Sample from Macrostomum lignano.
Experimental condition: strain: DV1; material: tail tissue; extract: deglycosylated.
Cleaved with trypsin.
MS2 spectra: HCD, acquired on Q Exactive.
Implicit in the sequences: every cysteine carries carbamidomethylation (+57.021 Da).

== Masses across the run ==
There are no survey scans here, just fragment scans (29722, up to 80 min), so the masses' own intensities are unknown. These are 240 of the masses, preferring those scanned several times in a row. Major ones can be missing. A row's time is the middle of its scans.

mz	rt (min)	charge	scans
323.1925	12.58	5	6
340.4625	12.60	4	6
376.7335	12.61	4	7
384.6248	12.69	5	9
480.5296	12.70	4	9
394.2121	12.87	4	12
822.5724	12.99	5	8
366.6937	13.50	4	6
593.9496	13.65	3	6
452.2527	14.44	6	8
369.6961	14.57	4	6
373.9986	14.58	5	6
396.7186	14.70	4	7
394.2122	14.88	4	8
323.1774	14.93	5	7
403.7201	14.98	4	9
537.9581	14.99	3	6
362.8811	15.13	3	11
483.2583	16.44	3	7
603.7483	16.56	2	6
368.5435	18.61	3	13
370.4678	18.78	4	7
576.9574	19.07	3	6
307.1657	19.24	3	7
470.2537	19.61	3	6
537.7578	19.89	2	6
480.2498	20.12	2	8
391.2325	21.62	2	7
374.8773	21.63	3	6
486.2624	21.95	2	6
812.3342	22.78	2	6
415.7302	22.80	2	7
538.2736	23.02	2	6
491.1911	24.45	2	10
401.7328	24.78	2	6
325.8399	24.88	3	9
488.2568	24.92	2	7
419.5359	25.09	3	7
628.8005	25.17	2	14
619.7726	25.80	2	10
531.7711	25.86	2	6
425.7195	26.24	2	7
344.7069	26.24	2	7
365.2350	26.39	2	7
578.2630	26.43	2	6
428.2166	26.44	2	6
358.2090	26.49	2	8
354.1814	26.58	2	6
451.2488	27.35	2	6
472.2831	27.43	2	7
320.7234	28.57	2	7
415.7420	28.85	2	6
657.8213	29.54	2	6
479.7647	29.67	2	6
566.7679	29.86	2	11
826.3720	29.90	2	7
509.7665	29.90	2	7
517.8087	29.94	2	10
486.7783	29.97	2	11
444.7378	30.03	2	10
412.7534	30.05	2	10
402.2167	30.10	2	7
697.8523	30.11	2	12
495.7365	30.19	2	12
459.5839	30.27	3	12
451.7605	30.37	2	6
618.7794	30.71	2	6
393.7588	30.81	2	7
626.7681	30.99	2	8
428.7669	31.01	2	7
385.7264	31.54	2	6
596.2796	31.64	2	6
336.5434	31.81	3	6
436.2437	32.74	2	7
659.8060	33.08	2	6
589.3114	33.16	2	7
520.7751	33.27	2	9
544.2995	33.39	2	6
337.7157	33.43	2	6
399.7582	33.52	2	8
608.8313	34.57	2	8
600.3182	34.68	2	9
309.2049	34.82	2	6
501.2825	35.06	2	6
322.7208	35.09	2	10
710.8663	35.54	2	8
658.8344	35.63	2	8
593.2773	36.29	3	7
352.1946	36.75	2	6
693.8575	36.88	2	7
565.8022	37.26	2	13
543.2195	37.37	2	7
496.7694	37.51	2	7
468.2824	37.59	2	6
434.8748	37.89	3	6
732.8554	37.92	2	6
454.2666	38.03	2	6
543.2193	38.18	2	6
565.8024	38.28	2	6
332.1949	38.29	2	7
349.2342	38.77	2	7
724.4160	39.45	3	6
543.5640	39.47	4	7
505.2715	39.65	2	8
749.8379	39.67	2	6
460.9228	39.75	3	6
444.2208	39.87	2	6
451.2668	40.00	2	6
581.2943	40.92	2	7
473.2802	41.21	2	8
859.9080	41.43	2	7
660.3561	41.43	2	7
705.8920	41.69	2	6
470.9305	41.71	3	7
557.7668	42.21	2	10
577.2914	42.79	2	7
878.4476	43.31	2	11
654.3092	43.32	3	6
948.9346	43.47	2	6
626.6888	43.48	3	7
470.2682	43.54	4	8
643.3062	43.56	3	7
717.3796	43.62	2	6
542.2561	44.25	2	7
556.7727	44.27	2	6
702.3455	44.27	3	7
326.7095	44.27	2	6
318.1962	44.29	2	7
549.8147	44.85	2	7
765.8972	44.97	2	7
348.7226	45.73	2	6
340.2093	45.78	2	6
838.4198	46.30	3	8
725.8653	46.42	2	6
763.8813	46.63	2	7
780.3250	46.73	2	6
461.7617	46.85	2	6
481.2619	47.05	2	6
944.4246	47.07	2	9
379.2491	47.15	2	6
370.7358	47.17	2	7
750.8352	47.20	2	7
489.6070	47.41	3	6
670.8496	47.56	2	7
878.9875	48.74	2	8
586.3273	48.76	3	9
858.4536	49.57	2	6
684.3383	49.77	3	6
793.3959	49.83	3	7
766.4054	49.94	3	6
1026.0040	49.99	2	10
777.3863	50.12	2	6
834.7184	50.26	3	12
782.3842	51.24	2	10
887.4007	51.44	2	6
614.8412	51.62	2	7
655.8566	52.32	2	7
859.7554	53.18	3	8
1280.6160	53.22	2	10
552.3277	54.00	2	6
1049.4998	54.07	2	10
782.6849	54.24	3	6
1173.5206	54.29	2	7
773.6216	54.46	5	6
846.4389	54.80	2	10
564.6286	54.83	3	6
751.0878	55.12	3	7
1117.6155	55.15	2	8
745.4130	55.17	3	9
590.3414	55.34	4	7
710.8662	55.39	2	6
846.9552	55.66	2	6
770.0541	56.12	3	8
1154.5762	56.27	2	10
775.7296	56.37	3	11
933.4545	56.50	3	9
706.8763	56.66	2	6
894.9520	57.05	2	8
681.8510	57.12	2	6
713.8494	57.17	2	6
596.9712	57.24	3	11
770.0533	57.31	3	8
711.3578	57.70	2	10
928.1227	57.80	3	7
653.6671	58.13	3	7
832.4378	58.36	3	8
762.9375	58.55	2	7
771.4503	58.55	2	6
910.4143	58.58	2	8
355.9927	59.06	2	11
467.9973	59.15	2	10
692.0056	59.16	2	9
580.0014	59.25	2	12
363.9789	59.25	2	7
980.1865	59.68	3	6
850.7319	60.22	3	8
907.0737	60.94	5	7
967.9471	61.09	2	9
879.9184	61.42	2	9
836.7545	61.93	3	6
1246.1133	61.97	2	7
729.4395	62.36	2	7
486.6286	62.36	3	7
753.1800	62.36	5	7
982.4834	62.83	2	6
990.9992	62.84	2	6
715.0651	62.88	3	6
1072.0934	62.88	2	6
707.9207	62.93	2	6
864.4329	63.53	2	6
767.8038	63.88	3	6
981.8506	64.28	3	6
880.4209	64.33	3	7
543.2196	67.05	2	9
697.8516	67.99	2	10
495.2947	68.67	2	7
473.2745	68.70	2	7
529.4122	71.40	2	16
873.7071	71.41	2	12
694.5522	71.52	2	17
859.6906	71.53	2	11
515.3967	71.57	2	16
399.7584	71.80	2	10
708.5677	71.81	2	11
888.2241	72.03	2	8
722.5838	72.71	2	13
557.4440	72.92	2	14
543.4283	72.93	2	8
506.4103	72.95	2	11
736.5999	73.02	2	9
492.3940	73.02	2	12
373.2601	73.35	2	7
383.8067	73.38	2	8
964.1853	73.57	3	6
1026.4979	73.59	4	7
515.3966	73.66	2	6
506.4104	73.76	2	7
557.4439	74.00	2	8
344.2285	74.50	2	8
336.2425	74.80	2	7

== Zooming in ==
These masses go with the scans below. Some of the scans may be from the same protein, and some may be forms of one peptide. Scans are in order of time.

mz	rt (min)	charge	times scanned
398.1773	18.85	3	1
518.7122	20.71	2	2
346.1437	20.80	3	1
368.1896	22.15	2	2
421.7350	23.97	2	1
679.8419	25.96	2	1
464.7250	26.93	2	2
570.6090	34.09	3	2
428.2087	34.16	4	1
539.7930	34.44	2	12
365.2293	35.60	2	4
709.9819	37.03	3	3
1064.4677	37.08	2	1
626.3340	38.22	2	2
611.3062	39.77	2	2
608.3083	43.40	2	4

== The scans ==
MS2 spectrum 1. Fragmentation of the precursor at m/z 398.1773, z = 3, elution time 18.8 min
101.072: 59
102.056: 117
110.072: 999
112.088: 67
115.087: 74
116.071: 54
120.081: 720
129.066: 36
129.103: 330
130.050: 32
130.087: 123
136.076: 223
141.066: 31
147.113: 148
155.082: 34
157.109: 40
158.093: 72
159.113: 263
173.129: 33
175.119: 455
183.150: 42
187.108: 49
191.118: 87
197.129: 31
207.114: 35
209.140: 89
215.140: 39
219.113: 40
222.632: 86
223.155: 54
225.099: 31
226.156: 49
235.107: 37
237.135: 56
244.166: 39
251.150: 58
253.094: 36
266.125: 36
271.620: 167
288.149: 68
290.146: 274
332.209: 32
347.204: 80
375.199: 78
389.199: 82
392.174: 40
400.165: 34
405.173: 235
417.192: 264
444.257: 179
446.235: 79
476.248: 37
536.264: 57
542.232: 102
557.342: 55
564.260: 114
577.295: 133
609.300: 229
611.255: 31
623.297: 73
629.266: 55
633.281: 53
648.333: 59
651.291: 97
Explained peaks:
| m/z | ion |
|---|---|
| 175.119 | y1 +R |
| 290.146 | y2 +D |
| 405.173 | y3 +D |
| 542.232 | y4 +H |
| 271.620 | y4++ |
| 629.266 | y5 +S |
| 288.149 | b2 +RM |
| 417.192 | b3 +E |
| 564.260 | b4 +F |
| 651.291 | b5 +S |
| 157.109 | y1-H2O |
| 158.093 | y1-NH3 |
| 611.255 | y5-H2O |
| 400.165 | b3-NH3 |
| 633.281 | b5-H2O |
| 389.199 | a3 |
| 536.264 | a4 |
| 623.297 | a5 |
| 392.174 | parent-H2O+++ |
| 207.114 | internal FS-CO |
| 225.099 | internal SH |
| 235.107 | internal FS |
| 253.094 | internal HD |
| 102.056 | E immonium |
| 110.072 | H immonium |
| 112.088 | R-NH3 immonium |
| 120.081 | F immonium |
Putative IDs:
1) RMEFSHDDR (confidence 0.99)
Source protein: Reverse transcriptase domain-containing protein (A0A1I8I7C3)

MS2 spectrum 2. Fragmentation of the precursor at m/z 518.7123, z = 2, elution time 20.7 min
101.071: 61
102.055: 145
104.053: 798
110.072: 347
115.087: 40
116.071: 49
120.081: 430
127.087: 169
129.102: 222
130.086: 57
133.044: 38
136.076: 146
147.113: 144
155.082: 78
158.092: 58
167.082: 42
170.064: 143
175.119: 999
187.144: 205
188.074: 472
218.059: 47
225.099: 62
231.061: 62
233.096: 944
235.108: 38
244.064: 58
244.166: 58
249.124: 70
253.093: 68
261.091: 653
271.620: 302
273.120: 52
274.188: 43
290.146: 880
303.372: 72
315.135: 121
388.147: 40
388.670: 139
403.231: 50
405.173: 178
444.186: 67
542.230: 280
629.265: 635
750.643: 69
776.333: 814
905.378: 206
Relative to scan 1, this peptide measures about 156.10 Da lighter. Shared peaks include scan 1's y1, y2, y3, y4, y4++ and y5. Shifted by that mass: scan 1's b3 to 261.091 (b2 here).
Explained peaks:
| m/z | ion |
|---|---|
| 175.119 | y1 +R |
| 290.146 | y2 +D |
| 405.173 | y3 +D |
| 542.230 | y4 +H |
| 271.620 | y4++ |
| 629.265 | y5 +S |
| 315.135 | y5++ |
| 776.333 | y6 +F |
| 388.670 | y6++ |
| 905.378 | y7 +E |
| 261.091 | b2 +ME |
| 158.092 | y1-NH3 |
| 273.120 | y2-NH3 |
| 388.147 | y3-NH3 |
| 444.186 | y7-H2O++ |
| 233.096 | a2 |
| 225.099 | internal SH |
| 231.061 | internal DD |
| 235.108 | internal FS |
| 253.093 | internal HD |
| 102.055 | E immonium |
| 104.053 | M immonium |
| 110.072 | H immonium |
| 120.081 | F immonium |
Putative IDs:
1) MEFSHDDR (confidence 0.99)
Source protein: Reverse transcriptase domain-containing protein (A0A1I8I7C3)

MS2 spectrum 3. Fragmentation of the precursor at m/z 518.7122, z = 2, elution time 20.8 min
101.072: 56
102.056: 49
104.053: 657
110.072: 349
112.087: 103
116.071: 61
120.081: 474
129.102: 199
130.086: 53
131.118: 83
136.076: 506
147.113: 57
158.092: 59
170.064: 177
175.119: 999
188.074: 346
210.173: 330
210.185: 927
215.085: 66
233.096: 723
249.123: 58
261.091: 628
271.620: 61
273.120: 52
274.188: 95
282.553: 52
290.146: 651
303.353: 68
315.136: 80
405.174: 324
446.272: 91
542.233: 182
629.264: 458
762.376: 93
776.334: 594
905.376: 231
The same precursor as scan 2 and at about the same time. Shared peaks include scan 2's y2, y3, y4, y4++, y5, y5++, y6 and y7.
Explained peaks:
| m/z | ion |
|---|---|
| 175.119 | y1 +R |
| 290.146 | y2 +D |
| 405.174 | y3 +D |
| 542.233 | y4 +H |
| 271.620 | y4++ |
| 629.264 | y5 +S |
| 315.136 | y5++ |
| 776.334 | y6 +F |
| 905.376 | y7 +E |
| 261.091 | b2 +ME |
| 158.092 | y1-NH3 |
| 273.120 | y2-NH3 |
| 233.096 | a2 |
| 102.056 | E immonium |
| 104.053 | M immonium |
| 110.072 | H immonium |
| 112.087 | R-NH3 immonium |
| 120.081 | F immonium |
Putative IDs:
1) MEFSHDDR (confidence 0.99)
Source protein: Reverse transcriptase domain-containing protein (A0A1I8I7C3)

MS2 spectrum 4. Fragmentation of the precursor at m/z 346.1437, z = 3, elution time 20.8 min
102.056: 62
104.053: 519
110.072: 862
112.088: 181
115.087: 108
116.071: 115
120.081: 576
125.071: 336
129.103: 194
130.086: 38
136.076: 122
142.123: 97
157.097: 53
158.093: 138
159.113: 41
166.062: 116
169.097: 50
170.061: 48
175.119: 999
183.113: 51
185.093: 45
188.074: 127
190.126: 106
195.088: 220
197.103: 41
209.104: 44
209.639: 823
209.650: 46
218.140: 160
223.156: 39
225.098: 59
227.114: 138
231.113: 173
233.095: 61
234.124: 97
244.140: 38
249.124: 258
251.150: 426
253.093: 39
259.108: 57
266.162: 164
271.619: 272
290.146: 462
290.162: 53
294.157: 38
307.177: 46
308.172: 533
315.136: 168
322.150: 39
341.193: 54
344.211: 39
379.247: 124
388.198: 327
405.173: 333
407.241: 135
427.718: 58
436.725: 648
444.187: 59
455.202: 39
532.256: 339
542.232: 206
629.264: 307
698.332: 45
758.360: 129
The same neutral mass as scan 3, in a different charge state and at about the same time. Shared peaks include scan 3's y1, y2, y3, y4, y4++, y5 and y5++.
Explained peaks:
| m/z | ion |
|---|---|
| 175.119 | y1 +R |
| 290.146 | y2 +D |
| 405.173 | y3 +D |
| 542.232 | y4 +H |
| 271.619 | y4++ |
| 629.264 | y5 +S |
| 315.136 | y5++ |
| 158.093 | y1-NH3 |
| 444.187 | y7-H2O++ |
| 233.095 | a2 |
| 197.103 | internal SH-CO |
| 225.098 | internal SH |
| 253.093 | internal HD |
| 102.056 | E immonium |
| 104.053 | M immonium |
| 110.072 | H immonium |
| 112.088 | R-NH3 immonium |
| 120.081 | F immonium |
Putative IDs:
1) MEFSHDDR (confidence 0.99)
Source protein: Reverse transcriptase domain-containing protein (A0A1I8I7C3)

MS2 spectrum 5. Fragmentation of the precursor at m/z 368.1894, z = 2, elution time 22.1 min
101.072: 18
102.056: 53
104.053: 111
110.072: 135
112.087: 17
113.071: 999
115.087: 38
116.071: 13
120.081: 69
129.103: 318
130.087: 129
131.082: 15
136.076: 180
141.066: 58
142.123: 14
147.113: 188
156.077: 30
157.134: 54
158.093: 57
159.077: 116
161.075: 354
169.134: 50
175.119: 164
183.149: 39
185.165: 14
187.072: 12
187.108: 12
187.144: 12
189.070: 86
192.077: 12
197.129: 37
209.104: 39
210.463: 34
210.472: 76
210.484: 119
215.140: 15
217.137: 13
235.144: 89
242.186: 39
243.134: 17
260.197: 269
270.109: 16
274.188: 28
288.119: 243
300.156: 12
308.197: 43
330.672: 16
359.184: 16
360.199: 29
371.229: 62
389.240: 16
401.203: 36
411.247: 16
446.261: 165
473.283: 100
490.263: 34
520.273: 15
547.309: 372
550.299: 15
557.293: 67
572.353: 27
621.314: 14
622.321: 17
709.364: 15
Explained peaks:
| m/z | ion |
|---|---|
| 147.113 | y1 +K |
| 260.197 | y2 +L |
| 389.240 | y3 +E |
| 446.261 | y4 +G |
| 547.309 | y5 +T |
| 189.070 | b2 +GM |
| 129.103 | y1-H2O |
| 130.087 | y1-NH3 |
| 242.186 | y2-H2O |
| 371.229 | y3-H2O |
| 330.672 | y6-H2O++ |
| 161.075 | a2 |
| 359.184 | parent-H2O++ |
| 270.109 | internal TGE-H2O |
| 288.119 | internal TGE |
| 300.156 | internal GEL |
| 401.203 | internal TGEL |
| 102.056 | E immonium |
| 104.053 | M immonium |
Putative IDs:
1) GMTGELK (confidence 0.99)
Source protein: Reverse transcriptase domain-containing protein (A0A1I8I7C3)

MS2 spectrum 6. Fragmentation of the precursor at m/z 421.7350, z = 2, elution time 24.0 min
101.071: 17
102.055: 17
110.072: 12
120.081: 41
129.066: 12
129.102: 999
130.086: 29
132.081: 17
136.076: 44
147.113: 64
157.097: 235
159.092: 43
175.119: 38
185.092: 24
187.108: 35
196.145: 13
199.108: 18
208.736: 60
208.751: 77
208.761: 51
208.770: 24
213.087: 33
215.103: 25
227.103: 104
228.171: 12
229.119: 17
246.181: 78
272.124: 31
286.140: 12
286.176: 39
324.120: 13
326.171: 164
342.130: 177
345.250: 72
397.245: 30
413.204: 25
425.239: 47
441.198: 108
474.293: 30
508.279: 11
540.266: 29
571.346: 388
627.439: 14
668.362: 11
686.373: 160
Explained peaks:
| m/z | ion |
|---|---|
| 147.113 | y1 +K |
| 246.181 | y2 +V |
| 345.250 | y3 +V |
| 474.293 | y4 +E |
| 571.346 | y5 +P |
| 286.176 | y5++ |
| 686.373 | y6 +D |
| 157.097 | b2 +GV |
| 272.124 | b3 +D |
| 130.086 | y1-NH3 |
| 228.171 | y2-H2O |
| 668.362 | y6-H2O |
| 129.102 | a2 |
| 185.092 | internal DP-CO |
| 187.108 | internal VD-CO |
| 199.108 | internal PE-CO |
| 213.087 | internal DP |
| 215.103 | internal VD |
| 227.103 | internal PE |
| 229.119 | internal EV |
| 324.120 | internal DPE-H2O |
| 326.171 | internal PEV |
| 342.130 | internal DPE |
| 425.239 | internal PEVV |
| 441.198 | internal VDPE |
| 102.055 | E immonium |
Putative IDs:
1) GVDPEVVK (confidence 0.99)
Source protein: Reverse transcriptase domain-containing protein (A0A1I8I7C3)

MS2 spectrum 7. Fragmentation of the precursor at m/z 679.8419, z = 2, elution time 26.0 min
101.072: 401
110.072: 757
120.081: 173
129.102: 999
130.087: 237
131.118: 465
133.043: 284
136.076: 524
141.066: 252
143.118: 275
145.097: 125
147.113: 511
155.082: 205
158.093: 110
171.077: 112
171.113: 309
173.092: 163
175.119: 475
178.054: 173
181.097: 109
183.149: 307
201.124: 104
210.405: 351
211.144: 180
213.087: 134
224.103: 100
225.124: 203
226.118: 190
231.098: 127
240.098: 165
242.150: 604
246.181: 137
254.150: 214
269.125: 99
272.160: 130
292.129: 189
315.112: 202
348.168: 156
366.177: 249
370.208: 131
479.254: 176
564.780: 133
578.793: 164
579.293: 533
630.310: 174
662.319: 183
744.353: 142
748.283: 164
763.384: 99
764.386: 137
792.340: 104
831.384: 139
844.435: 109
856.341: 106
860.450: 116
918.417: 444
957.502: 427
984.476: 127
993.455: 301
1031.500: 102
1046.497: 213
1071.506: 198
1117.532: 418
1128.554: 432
Explained peaks:
| m/z | ion |
|---|---|
| 147.113 | y1 +K |
| 844.435 | y7 |
| 1046.497 | y9 +SD |
| 1117.532 | y10 +A |
| 242.150 | b2 +LQ |
| 129.102 | y1-H2O |
| 130.087 | y1-NH3 |
| 225.124 | b2-NH3 |
| 101.072 | Q immonium |
| 110.072 | H immonium |
| 133.043 | C(cam) immonium |
Putative IDs:
1) LQASDSCHSLLK (confidence 0.90)
Source protein: Reverse transcriptase domain-containing protein (A0A1I8I7C3)

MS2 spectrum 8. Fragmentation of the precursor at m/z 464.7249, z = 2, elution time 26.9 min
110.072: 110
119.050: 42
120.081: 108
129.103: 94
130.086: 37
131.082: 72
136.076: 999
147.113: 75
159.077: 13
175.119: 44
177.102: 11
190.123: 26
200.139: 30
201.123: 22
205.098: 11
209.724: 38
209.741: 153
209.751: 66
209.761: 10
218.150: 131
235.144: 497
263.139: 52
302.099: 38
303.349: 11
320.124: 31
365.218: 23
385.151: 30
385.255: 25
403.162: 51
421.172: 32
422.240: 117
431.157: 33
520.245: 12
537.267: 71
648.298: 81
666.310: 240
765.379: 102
Explained peaks:
| m/z | ion |
|---|---|
| 147.113 | y1 +K |
| 218.150 | y2 +A |
| 365.218 | y3 +F |
| 422.240 | y4 +G |
| 537.267 | y5 +D |
| 666.310 | y6 +E |
| 765.379 | y7 +V |
| 263.139 | b2 +YV |
| 129.103 | y1-H2O |
| 130.086 | y1-NH3 |
| 200.139 | y2-H2O |
| 201.123 | y2-NH3 |
| 520.245 | y5-NH3 |
| 648.298 | y6-H2O |
| 235.144 | a2 |
| 177.102 | internal GF-CO |
| 205.098 | internal GF |
| 302.099 | internal EDG |
| 320.124 | internal DGF |
| 120.081 | F immonium |
| 136.076 | Y immonium |
Putative IDs:
1) YVEDGFAK (confidence 0.99)
Source protein: Reverse transcriptase domain-containing protein (A0A1I8I7C3)

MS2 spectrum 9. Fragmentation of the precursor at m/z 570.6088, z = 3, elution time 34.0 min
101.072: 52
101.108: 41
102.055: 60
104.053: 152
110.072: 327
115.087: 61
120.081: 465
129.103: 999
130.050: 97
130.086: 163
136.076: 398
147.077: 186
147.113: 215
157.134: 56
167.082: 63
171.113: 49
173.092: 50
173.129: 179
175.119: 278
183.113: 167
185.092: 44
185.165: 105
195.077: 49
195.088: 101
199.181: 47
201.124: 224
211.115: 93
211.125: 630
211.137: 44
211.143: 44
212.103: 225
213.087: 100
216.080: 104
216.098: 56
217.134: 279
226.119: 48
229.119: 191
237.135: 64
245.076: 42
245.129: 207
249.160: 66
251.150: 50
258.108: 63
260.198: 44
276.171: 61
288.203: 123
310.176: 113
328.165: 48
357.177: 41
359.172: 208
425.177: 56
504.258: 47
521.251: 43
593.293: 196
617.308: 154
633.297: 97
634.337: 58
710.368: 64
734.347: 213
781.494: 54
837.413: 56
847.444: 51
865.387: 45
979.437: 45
Explained peaks:
| m/z | ion |
|---|---|
| 147.113 | y1 +K |
| 310.176 | y2 +Y |
| 504.258 | y4 +GH |
| 633.297 | y5 +E |
| 734.347 | y6 +T |
| 865.387 | y7 +M |
| 979.437 | y8 +N |
| 276.171 | b2 +KF |
| 634.337 | b5 +PFN |
| 129.103 | y1-H2O |
| 130.086 | y1-NH3 |
| 147.077 | y2-NH3++ |
| 617.308 | b5-NH3 |
| 101.108 | a1 |
| 359.172 | internal PFN |
| 425.177 | internal TEGH |
| 102.055 | E immonium |
| 104.053 | M immonium |
| 110.072 | H immonium |
| 120.081 | F immonium |
| 136.076 | Y immonium |
Putative IDs:
1) KFPFNPNMTEGHYK (confidence 0.99)
Source protein: Reverse transcriptase domain-containing protein (A0A1I8I7C3)

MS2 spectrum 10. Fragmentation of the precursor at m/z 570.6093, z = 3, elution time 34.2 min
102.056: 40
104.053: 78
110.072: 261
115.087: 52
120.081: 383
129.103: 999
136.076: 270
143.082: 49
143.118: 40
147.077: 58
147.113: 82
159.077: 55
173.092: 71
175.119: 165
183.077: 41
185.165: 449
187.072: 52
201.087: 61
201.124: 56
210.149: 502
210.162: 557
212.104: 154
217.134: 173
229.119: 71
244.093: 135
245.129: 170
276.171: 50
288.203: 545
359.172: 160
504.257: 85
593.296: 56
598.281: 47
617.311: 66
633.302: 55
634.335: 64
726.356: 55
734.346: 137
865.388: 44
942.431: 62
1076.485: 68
The same precursor as scan 9 and at about the same time. Shared peaks include that scan's b2, b5, y1, y4, y5, y6 and y7.
Explained peaks:
| m/z | ion |
|---|---|
| 147.113 | y1 +K |
| 504.257 | y4 +GHY |
| 633.302 | y5 +E |
| 734.346 | y6 +T |
| 865.388 | y7 +M |
| 1076.485 | y9 +PN |
| 276.171 | b2 +KF |
| 634.335 | b5 +PFN |
| 129.103 | y1-H2O |
| 147.077 | y2-NH3++ |
| 617.311 | b5-NH3 |
| 359.172 | internal PFN |
| 102.056 | E immonium |
| 104.053 | M immonium |
| 110.072 | H immonium |
| 120.081 | F immonium |
| 136.076 | Y immonium |
Putative IDs:
1) KFPFNPNMTEGHYK (confidence 0.99)
Source protein: Reverse transcriptase domain-containing protein (A0A1I8I7C3)

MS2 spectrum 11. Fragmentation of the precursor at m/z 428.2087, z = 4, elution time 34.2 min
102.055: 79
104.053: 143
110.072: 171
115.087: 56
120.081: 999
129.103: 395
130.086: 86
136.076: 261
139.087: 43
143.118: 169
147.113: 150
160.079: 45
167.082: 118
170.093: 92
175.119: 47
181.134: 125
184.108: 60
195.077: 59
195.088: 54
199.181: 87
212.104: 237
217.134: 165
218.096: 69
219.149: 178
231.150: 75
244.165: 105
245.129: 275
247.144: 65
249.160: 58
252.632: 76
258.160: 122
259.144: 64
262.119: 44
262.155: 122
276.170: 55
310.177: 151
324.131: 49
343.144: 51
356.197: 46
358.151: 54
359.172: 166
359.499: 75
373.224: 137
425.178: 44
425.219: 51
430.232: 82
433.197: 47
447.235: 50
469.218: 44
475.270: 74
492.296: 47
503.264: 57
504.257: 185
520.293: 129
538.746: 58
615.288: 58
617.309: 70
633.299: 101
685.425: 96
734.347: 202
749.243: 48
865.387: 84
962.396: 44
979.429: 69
Same neutral mass as scan 10, in a different charge state and at about the same time. Recurring here: scan 10's b2, y1, y4, y5, y6 and y7.
Explained peaks:
| m/z | ion |
|---|---|
| 147.113 | y1 +K |
| 310.177 | y2 +Y |
| 447.235 | y3 +H |
| 504.257 | y4 +G |
| 252.632 | y4++ |
| 633.299 | y5 +E |
| 734.347 | y6 +T |
| 865.387 | y7 +M |
| 433.197 | y7++ |
| 979.429 | y8 +N |
| 538.746 | y9++ +P |
| 359.499 | y9+++ |
| 276.170 | b2 +KF |
| 373.224 | b3 +P |
| 520.293 | b4 +F |
| 129.103 | y1-H2O |
| 130.086 | y1-NH3 |
| 615.288 | y5-H2O |
| 962.396 | y8-NH3 |
| 258.160 | b2-H2O |
| 259.144 | b2-NH3 |
| 356.197 | b3-NH3 |
| 503.264 | b4-NH3 |
| 617.309 | b5-NH3 |
| 492.296 | a4 |
| 184.108 | internal NP-CO |
| 195.088 | internal GH |
| 212.104 | internal NP |
| 217.134 | internal FP-CO |
| 245.129 | internal FP |
| 262.119 | internal FN |
| 324.131 | internal EGH |
| 343.144 | internal PNM |
| 358.151 | internal GHY |
| 359.172 | internal PFN |
| 425.178 | internal TEGH |
| 102.055 | E immonium |
| 104.053 | M immonium |
| 110.072 | H immonium |
| 120.081 | F immonium |
| 136.076 | Y immonium |
Putative IDs:
1) KFPFNPNMTEGHYK (confidence 0.99)
Source protein: Reverse transcriptase domain-containing protein (A0A1I8I7C3)

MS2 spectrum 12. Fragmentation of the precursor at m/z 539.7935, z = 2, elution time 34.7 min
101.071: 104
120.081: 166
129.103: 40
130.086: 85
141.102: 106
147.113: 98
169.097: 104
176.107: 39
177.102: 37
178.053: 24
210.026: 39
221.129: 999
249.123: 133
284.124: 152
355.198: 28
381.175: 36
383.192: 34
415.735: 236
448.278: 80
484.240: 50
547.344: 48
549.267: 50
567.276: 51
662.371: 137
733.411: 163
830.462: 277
Explained peaks:
| m/z | ion |
|---|---|
| 147.113 | y1 +K |
| 830.462 | y8 |
| 415.735 | y8++ |
| 249.123 | b2 +TF |
| 129.103 | y1-H2O |
| 130.086 | y1-NH3 |
| 221.129 | a2 |
| 120.081 | F immonium |
Putative IDs:
1) TFDGVLEGLK (confidence 0.25)
Source protein: Uncharacterized protein (BOX15_Mlig016338g1, A0A267GWB5), if the peptide is right

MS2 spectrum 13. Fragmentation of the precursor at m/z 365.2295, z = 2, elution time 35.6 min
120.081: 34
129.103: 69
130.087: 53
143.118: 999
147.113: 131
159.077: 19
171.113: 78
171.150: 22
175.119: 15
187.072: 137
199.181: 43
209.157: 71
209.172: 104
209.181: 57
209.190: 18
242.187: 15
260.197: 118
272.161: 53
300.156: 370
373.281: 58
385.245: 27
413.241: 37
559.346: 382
Explained peaks:
| m/z | ion |
|---|---|
| 147.113 | y1 +K |
| 260.197 | y2 +I |
| 373.281 | y3 +L |
| 559.346 | y5 +GE |
| 171.113 | b2 +GI |
| 129.103 | y1-H2O |
| 130.087 | y1-NH3 |
| 242.187 | y2-H2O |
| 143.118 | a2 |
| 159.077 | internal GE-CO |
| 187.072 | internal GE |
| 300.156 | internal IGE |
| 413.241 | internal IGEL |
Putative IDs:
1) GIGELIK (confidence 0.90)
Source protein: Reverse transcriptase domain-containing protein (A0A1I8I7C3)

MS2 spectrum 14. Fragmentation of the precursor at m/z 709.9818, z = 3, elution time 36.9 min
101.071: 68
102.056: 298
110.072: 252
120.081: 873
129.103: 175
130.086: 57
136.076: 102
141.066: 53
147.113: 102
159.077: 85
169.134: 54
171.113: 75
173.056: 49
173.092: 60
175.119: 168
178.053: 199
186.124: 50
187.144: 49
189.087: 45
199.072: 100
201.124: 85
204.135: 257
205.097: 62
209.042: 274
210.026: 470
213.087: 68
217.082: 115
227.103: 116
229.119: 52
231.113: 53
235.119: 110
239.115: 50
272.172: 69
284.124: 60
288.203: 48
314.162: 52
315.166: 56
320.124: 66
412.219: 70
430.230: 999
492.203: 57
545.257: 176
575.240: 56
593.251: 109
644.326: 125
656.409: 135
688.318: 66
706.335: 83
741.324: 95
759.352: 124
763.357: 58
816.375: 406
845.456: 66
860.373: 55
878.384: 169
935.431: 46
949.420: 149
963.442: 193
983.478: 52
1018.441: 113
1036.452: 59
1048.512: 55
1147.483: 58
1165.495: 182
Explained peaks:
| m/z | ion |
|---|---|
| 147.113 | y1 +K |
| 204.135 | y2 +G |
| 430.230 | y4 +PE |
| 545.257 | y5 +D |
| 644.326 | y6 +V |
| 759.352 | y7 +D |
| 816.375 | y8 +G |
| 963.442 | y9 +F |
| 235.119 | b2 +HP |
| 492.203 | b4 +PC |
| 593.251 | b5 +T |
| 706.335 | b6 +L |
| 763.357 | b7 +G |
| 878.384 | b8 +D |
| 949.420 | b9 +A |
| 1036.452 | b10 +S |
| 1165.495 | b11 +E |
| 129.103 | y1-H2O |
| 130.086 | y1-NH3 |
| 186.124 | y2-H2O |
| 315.166 | y3-H2O |
| 412.219 | y4-H2O |
| 314.162 | b3-H2O |
| 575.240 | b5-H2O |
| 688.318 | b6-H2O |
| 860.373 | b8-H2O |
| 1018.441 | b10-H2O |
| 1147.483 | b11-H2O |
| 141.066 | internal AS-H2O |
| 159.077 | internal AS |
| 171.113 | internal LG |
| 173.056 | internal GD |
| 189.087 | internal SE-CO |
| 199.072 | internal SE-H2O |
| 205.097 | internal FG |
| 213.087 | internal DP |
| 217.082 | internal SE |
| 227.103 | internal PE |
| 284.124 | internal PEG |
| 320.124 | internal FGD |
| 102.056 | E immonium |
| 110.072 | H immonium |
| 120.081 | F immonium |
Putative IDs:
1) HPPCTLGDASEFGDVDPEGK (confidence 0.99)
Source protein: Reverse transcriptase domain-containing protein (A0A1I8I7C3)

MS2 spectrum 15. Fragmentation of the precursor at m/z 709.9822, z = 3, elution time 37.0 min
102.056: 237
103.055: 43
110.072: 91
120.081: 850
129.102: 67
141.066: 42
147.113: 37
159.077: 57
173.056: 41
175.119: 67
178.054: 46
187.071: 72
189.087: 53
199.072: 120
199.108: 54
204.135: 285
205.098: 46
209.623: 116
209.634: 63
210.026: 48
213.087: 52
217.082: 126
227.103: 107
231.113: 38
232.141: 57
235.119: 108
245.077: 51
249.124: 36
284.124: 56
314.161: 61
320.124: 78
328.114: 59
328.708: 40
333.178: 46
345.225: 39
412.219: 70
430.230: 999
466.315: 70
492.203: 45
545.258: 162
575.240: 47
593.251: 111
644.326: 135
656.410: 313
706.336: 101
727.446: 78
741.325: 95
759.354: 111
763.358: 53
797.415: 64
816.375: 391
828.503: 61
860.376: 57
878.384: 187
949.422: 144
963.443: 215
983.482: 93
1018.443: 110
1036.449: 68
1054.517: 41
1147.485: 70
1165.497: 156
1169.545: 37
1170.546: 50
The same precursor as scan 14 and at about the same time. Recurring here: scan 14's y1, y2, y4, y5, y6, y7, y8 and y9.
Explained peaks:
| m/z | ion |
|---|---|
| 147.113 | y1 +K |
| 204.135 | y2 +G |
| 333.178 | y3 +E |
| 430.230 | y4 +P |
| 545.258 | y5 +D |
| 644.326 | y6 +V |
| 759.354 | y7 +D |
| 816.375 | y8 +G |
| 963.443 | y9 +F |
| 235.119 | b2 +HP |
| 492.203 | b4 +PC |
| 593.251 | b5 +T |
| 706.336 | b6 +L |
| 763.358 | b7 +G |
| 878.384 | b8 +D |
| 949.422 | b9 +A |
| 1036.449 | b10 +S |
| 1165.497 | b11 +E |
| 129.102 | y1-H2O |
| 412.219 | y4-H2O |
| 314.161 | b3-H2O |
| 575.240 | b5-H2O |
| 860.376 | b8-H2O |
| 1018.443 | b10-H2O |
| 1147.485 | b11-H2O |
| 141.066 | internal AS-H2O |
| 159.077 | internal AS |
| 173.056 | internal GD |
| 187.071 | internal DA |
| 189.087 | internal SE-CO |
| 199.072 | internal SE-H2O |
| 199.108 | internal PE-CO |
| 205.098 | internal FG |
| 213.087 | internal DP |
| 217.082 | internal SE |
| 227.103 | internal PE |
| 284.124 | internal PEG |
| 320.124 | internal FGD |
| 102.056 | E immonium |
| 110.072 | H immonium |
| 120.081 | F immonium |
Putative IDs:
1) HPPCTLGDASEFGDVDPEGK (confidence 0.99)
Source protein: Reverse transcriptase domain-containing protein (A0A1I8I7C3)

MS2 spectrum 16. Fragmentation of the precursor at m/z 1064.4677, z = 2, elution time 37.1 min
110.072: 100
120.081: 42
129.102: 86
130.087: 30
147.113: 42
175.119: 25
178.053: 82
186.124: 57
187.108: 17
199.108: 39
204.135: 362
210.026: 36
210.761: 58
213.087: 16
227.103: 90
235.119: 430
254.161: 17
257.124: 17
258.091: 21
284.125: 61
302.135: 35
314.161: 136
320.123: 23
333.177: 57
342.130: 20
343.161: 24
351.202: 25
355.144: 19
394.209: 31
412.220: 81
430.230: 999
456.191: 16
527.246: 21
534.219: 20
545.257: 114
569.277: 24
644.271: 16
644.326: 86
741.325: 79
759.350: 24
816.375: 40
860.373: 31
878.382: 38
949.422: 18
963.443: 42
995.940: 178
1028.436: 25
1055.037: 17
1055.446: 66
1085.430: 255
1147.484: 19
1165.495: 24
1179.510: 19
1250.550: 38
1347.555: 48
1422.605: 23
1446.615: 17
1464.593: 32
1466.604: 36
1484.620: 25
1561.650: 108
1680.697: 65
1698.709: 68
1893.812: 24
The same neutral mass as scan 14, at another charge and at about the same time. Recurring here: that scan's y1, y2, y4, y5, y6, y7, y8 and y9.
Explained peaks:
| m/z | ion |
|---|---|
| 147.113 | y1 +K |
| 204.135 | y2 +G |
| 333.177 | y3 +E |
| 430.230 | y4 +P |
| 545.257 | y5 +D |
| 644.326 | y6 +V |
| 759.350 | y7 +D |
| 816.375 | y8 +G |
| 963.443 | y9 +F |
| 1179.510 | y11 +SE |
| 1250.550 | y12 +A |
| 1422.605 | y14 +GD |
| 1893.812 | y18 |
| 995.940 | y19++ +P |
| 235.119 | b2 +HP |
| 878.382 | b8 |
| 949.422 | b9 +A |
| 1165.495 | b11 +SE |
| 1484.620 | b14 +FGD |
| 1698.709 | b16 +VD |
| 129.102 | y1-H2O |
| 130.087 | y1-NH3 |
| 186.124 | y2-H2O |
| 187.108 | y2-NH3 |
| 412.220 | y4-H2O |
| 527.246 | y5-H2O |
| 314.161 | b3-H2O |
| 860.373 | b8-H2O |
| 1147.484 | b11-H2O |
| 1466.604 | b14-H2O |
| 1680.697 | b16-H2O |
| 199.108 | internal PE-CO |
| 213.087 | internal DP |
| 227.103 | internal PE |
| 258.091 | internal PC |
| 284.125 | internal PEG |
| 320.123 | internal FGD |
| 342.130 | internal DPE |
| 355.144 | internal PPC |
| 456.191 | internal PPCT |
| 569.277 | internal PPCTL |
| 644.271 | internal PCTLGD |
| 110.072 | H immonium |
| 120.081 | F immonium |
Putative IDs:
1) HPPCTLGDASEFGDVDPEGK (confidence 0.99)
Source protein: Reverse transcriptase domain-containing protein (A0A1I8I7C3)

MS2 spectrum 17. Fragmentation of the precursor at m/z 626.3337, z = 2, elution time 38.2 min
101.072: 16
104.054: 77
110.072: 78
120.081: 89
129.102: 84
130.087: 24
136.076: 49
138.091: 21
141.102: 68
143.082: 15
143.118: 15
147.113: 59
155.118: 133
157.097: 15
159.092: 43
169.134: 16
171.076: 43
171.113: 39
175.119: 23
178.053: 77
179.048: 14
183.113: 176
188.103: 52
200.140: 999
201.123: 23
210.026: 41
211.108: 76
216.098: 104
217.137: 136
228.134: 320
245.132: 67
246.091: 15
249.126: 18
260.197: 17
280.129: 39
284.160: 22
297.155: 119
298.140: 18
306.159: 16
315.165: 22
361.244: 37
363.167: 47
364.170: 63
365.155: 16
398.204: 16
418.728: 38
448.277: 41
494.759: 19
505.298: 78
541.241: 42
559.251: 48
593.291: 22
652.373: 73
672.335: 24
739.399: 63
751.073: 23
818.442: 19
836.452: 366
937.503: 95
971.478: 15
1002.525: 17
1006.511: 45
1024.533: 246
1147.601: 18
Explained peaks:
| m/z | ion |
|---|---|
| 147.113 | y1 +K |
| 260.197 | y2 +L |
| 361.244 | y3 +T |
| 448.277 | y4 +S |
| 505.298 | y5 +G |
| 652.373 | y6 +F |
| 739.399 | y7 +S |
| 836.452 | y8 +P |
| 418.728 | y8++ |
| 937.503 | y9 +T |
| 1024.533 | y10 +S |
| 228.134 | b2 +NL |
| 315.165 | b3 +S |
| 129.102 | y1-H2O |
| 130.087 | y1-NH3 |
| 818.442 | y8-H2O |
| 211.108 | b2-NH3 |
| 297.155 | b3-H2O |
| 298.140 | b3-NH3 |
| 398.204 | b4-H2O |
| 200.140 | a2 |
| 183.113 | internal LS-H2O |
| 201.123 | internal LS |
| 120.081 | F immonium |
Putative IDs:
1) NLSTPSFGSTLK (confidence 0.99)
Source protein: Reverse transcriptase domain-containing protein (A0A1I8I7C3)

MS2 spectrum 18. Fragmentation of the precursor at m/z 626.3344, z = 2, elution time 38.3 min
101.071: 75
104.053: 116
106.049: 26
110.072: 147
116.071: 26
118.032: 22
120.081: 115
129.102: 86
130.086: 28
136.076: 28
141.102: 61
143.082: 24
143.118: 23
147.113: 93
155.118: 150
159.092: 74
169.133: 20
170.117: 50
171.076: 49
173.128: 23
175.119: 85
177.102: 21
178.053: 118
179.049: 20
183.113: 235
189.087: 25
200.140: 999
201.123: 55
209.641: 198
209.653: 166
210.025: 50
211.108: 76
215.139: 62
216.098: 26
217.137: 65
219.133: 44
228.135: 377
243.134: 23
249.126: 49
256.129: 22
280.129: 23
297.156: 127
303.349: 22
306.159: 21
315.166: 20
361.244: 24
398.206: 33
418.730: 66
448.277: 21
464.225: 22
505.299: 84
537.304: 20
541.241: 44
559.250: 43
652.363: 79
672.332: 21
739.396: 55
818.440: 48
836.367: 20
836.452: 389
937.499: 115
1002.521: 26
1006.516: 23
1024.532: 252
The same precursor as scan 17 and at about the same time. The peaks in common include scan 17's y4, y5, y6, y7, y8, y8++, y9 and y10.
Explained peaks:
| m/z | ion |
|---|---|
| 147.113 | y1 +K |
| 361.244 | y3 +TL |
| 448.277 | y4 +S |
| 505.299 | y5 +G |
| 652.363 | y6 +F |
| 739.396 | y7 +S |
| 836.452 | y8 +P |
| 418.730 | y8++ |
| 937.499 | y9 +T |
| 1024.532 | y10 +S |
| 228.135 | b2 +NL |
| 315.166 | b3 +S |
| 129.102 | y1-H2O |
| 130.086 | y1-NH3 |
| 818.440 | y8-H2O |
| 1006.516 | y10-H2O |
| 211.108 | b2-NH3 |
| 297.156 | b3-H2O |
| 398.206 | b4-H2O |
| 200.140 | a2 |
| 171.076 | internal ST-H2O |
| 173.128 | internal LS-CO |
| 183.113 | internal LS-H2O |
| 189.087 | internal ST |
| 201.123 | internal LS |
| 215.139 | internal TL |
| 120.081 | F immonium |
Putative IDs:
1) NLSTPSFGSTLK (confidence 0.99)
Source protein: Reverse transcriptase domain-containing protein (A0A1I8I7C3)

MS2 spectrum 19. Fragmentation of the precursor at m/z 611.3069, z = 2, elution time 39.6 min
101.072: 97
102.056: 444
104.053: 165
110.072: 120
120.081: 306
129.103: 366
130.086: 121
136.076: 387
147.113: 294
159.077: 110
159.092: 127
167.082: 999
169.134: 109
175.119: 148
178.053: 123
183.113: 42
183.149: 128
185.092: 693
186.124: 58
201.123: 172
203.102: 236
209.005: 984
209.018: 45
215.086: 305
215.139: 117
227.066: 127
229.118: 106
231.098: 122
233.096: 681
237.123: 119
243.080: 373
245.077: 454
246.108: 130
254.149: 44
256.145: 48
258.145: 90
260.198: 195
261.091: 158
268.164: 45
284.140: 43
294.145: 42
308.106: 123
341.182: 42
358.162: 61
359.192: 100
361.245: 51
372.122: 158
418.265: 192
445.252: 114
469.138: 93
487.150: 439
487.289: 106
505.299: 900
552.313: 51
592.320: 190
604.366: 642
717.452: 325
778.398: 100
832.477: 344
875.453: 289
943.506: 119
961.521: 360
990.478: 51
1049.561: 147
Explained peaks:
| m/z | ion |
|---|---|
| 147.113 | y1 +K |
| 260.198 | y2 +L |
| 361.245 | y3 +T |
| 418.265 | y4 +G |
| 505.299 | y5 +S |
| 604.366 | y6 +V |
| 717.452 | y7 +L |
| 832.477 | y8 +D |
| 961.521 | y9 +E |
| 261.091 | b2 +EM |
| 129.103 | y1-H2O |
| 130.086 | y1-NH3 |
| 487.289 | y5-H2O |
| 943.506 | y9-H2O |
| 243.080 | b2-H2O |
| 372.122 | b3-H2O |
| 487.150 | b4-H2O |
| 102.056 | a1 |
| 233.096 | a2 |
| 159.077 | internal GT |
| 201.123 | internal DL-CO |
| 215.139 | internal TL |
| 227.066 | internal ED-H2O |
| 229.118 | internal DL |
| 245.077 | internal ED |
| 246.108 | internal SGT |
| 358.162 | internal EDL |
| 359.192 | internal SGTL |
| 104.053 | M immonium |
Putative IDs:
1) EMEDLVSGTLK (confidence 0.99)
Source protein: Reverse transcriptase domain-containing protein (A0A1I8I7C3)

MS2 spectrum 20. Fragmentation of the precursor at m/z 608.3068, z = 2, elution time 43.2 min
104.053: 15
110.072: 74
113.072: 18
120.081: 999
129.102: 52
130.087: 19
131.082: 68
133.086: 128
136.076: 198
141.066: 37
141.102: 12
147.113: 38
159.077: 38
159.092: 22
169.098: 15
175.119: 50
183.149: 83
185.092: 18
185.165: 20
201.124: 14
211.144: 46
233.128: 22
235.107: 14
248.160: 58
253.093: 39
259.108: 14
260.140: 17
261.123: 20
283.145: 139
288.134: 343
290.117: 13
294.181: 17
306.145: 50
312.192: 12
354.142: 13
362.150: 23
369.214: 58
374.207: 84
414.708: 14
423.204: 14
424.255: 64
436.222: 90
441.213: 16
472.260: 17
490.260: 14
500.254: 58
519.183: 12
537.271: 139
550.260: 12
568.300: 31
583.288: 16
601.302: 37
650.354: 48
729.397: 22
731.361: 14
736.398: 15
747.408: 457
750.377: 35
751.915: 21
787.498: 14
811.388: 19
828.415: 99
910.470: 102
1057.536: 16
Explained peaks:
| m/z | ion |
|---|---|
| 147.113 | y1 +K |
| 248.160 | y2 +T |
| 436.222 | y4 +GM |
| 537.271 | y5 +T |
| 650.354 | y6 +L |
| 747.408 | y7 +P |
| 374.207 | y7++ |
| 910.470 | y8 +Y |
| 1057.536 | y9 +F |
| 159.077 | b2 +GT |
| 306.145 | b3 +F |
| 129.102 | y1-H2O |
| 130.087 | y1-NH3 |
| 729.397 | y7-H2O |
| 141.066 | b2-H2O |
| 288.134 | b3-H2O |
| 131.082 | a2 |
| 183.149 | internal PL-CO |
| 211.144 | internal PL |
| 233.128 | internal YP-CO |
| 261.123 | internal YP |
| 290.117 | internal TGM |
| 294.181 | internal PLT-H2O |
| 312.192 | internal PLT |
| 369.214 | internal PLTG |
| 500.254 | internal PLTGM |
| 601.302 | internal PLTGMT |
| 104.053 | M immonium |
| 120.081 | F immonium |
| 136.076 | Y immonium |
Putative IDs:
1) GTFYPLTGMTK (confidence 0.99)
Source protein: Reverse transcriptase domain-containing protein (A0A1I8I7C3)

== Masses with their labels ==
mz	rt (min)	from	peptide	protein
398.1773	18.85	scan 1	RMEFSHDDR	Reverse transcriptase domain-containing protein (A0A1I8I7C3)
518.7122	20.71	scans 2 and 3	MEFSHDDR	Reverse transcriptase domain-containing protein (A0A1I8I7C3)
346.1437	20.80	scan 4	MEFSHDDR	Reverse transcriptase domain-containing protein (A0A1I8I7C3)
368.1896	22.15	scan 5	GMTGELK	Reverse transcriptase domain-containing protein (A0A1I8I7C3)
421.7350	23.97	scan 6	GVDPEVVK	Reverse transcriptase domain-containing protein (A0A1I8I7C3)
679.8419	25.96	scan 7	LQASDSCHSLLK	Reverse transcriptase domain-containing protein (A0A1I8I7C3)
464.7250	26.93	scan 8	YVEDGFAK	Reverse transcriptase domain-containing protein (A0A1I8I7C3)
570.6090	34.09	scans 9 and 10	KFPFNPNMTEGHYK	Reverse transcriptase domain-containing protein (A0A1I8I7C3)
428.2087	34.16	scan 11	KFPFNPNMTEGHYK	Reverse transcriptase domain-containing protein (A0A1I8I7C3)
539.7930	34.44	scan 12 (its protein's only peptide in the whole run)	TFDGVLEGLK (only a guess)	Uncharacterized protein (A0A267GWB5), if the peptide is right (rests on one peptide)
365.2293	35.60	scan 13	GIGELIK	Reverse transcriptase domain-containing protein (A0A1I8I7C3)
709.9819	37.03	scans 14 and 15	HPPCTLGDASEFGDVDPEGK	Reverse transcriptase domain-containing protein (A0A1I8I7C3)
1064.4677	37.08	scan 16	HPPCTLGDASEFGDVDPEGK	Reverse transcriptase domain-containing protein (A0A1I8I7C3)
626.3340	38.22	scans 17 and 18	NLSTPSFGSTLK	Reverse transcriptase domain-containing protein (A0A1I8I7C3)
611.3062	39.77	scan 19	EMEDLVSGTLK	Reverse transcriptase domain-containing protein (A0A1I8I7C3)
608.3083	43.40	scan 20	GTFYPLTGMTK	Reverse transcriptase domain-containing protein (A0A1I8I7C3)

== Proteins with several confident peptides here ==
- Scans 1, 2, 3, 4, 5, 6, 7, 8, 9, 10, 11, 13, 14, 15, 16, 17, 18, 19 and 20: 12 peptides of Reverse transcriptase domain-containing protein (A0A1I8I7C3). These scans cover residues 727-746, 761-803, 884-892, 974-980, 988-1015 and 1028-1039 of its 2047 residues.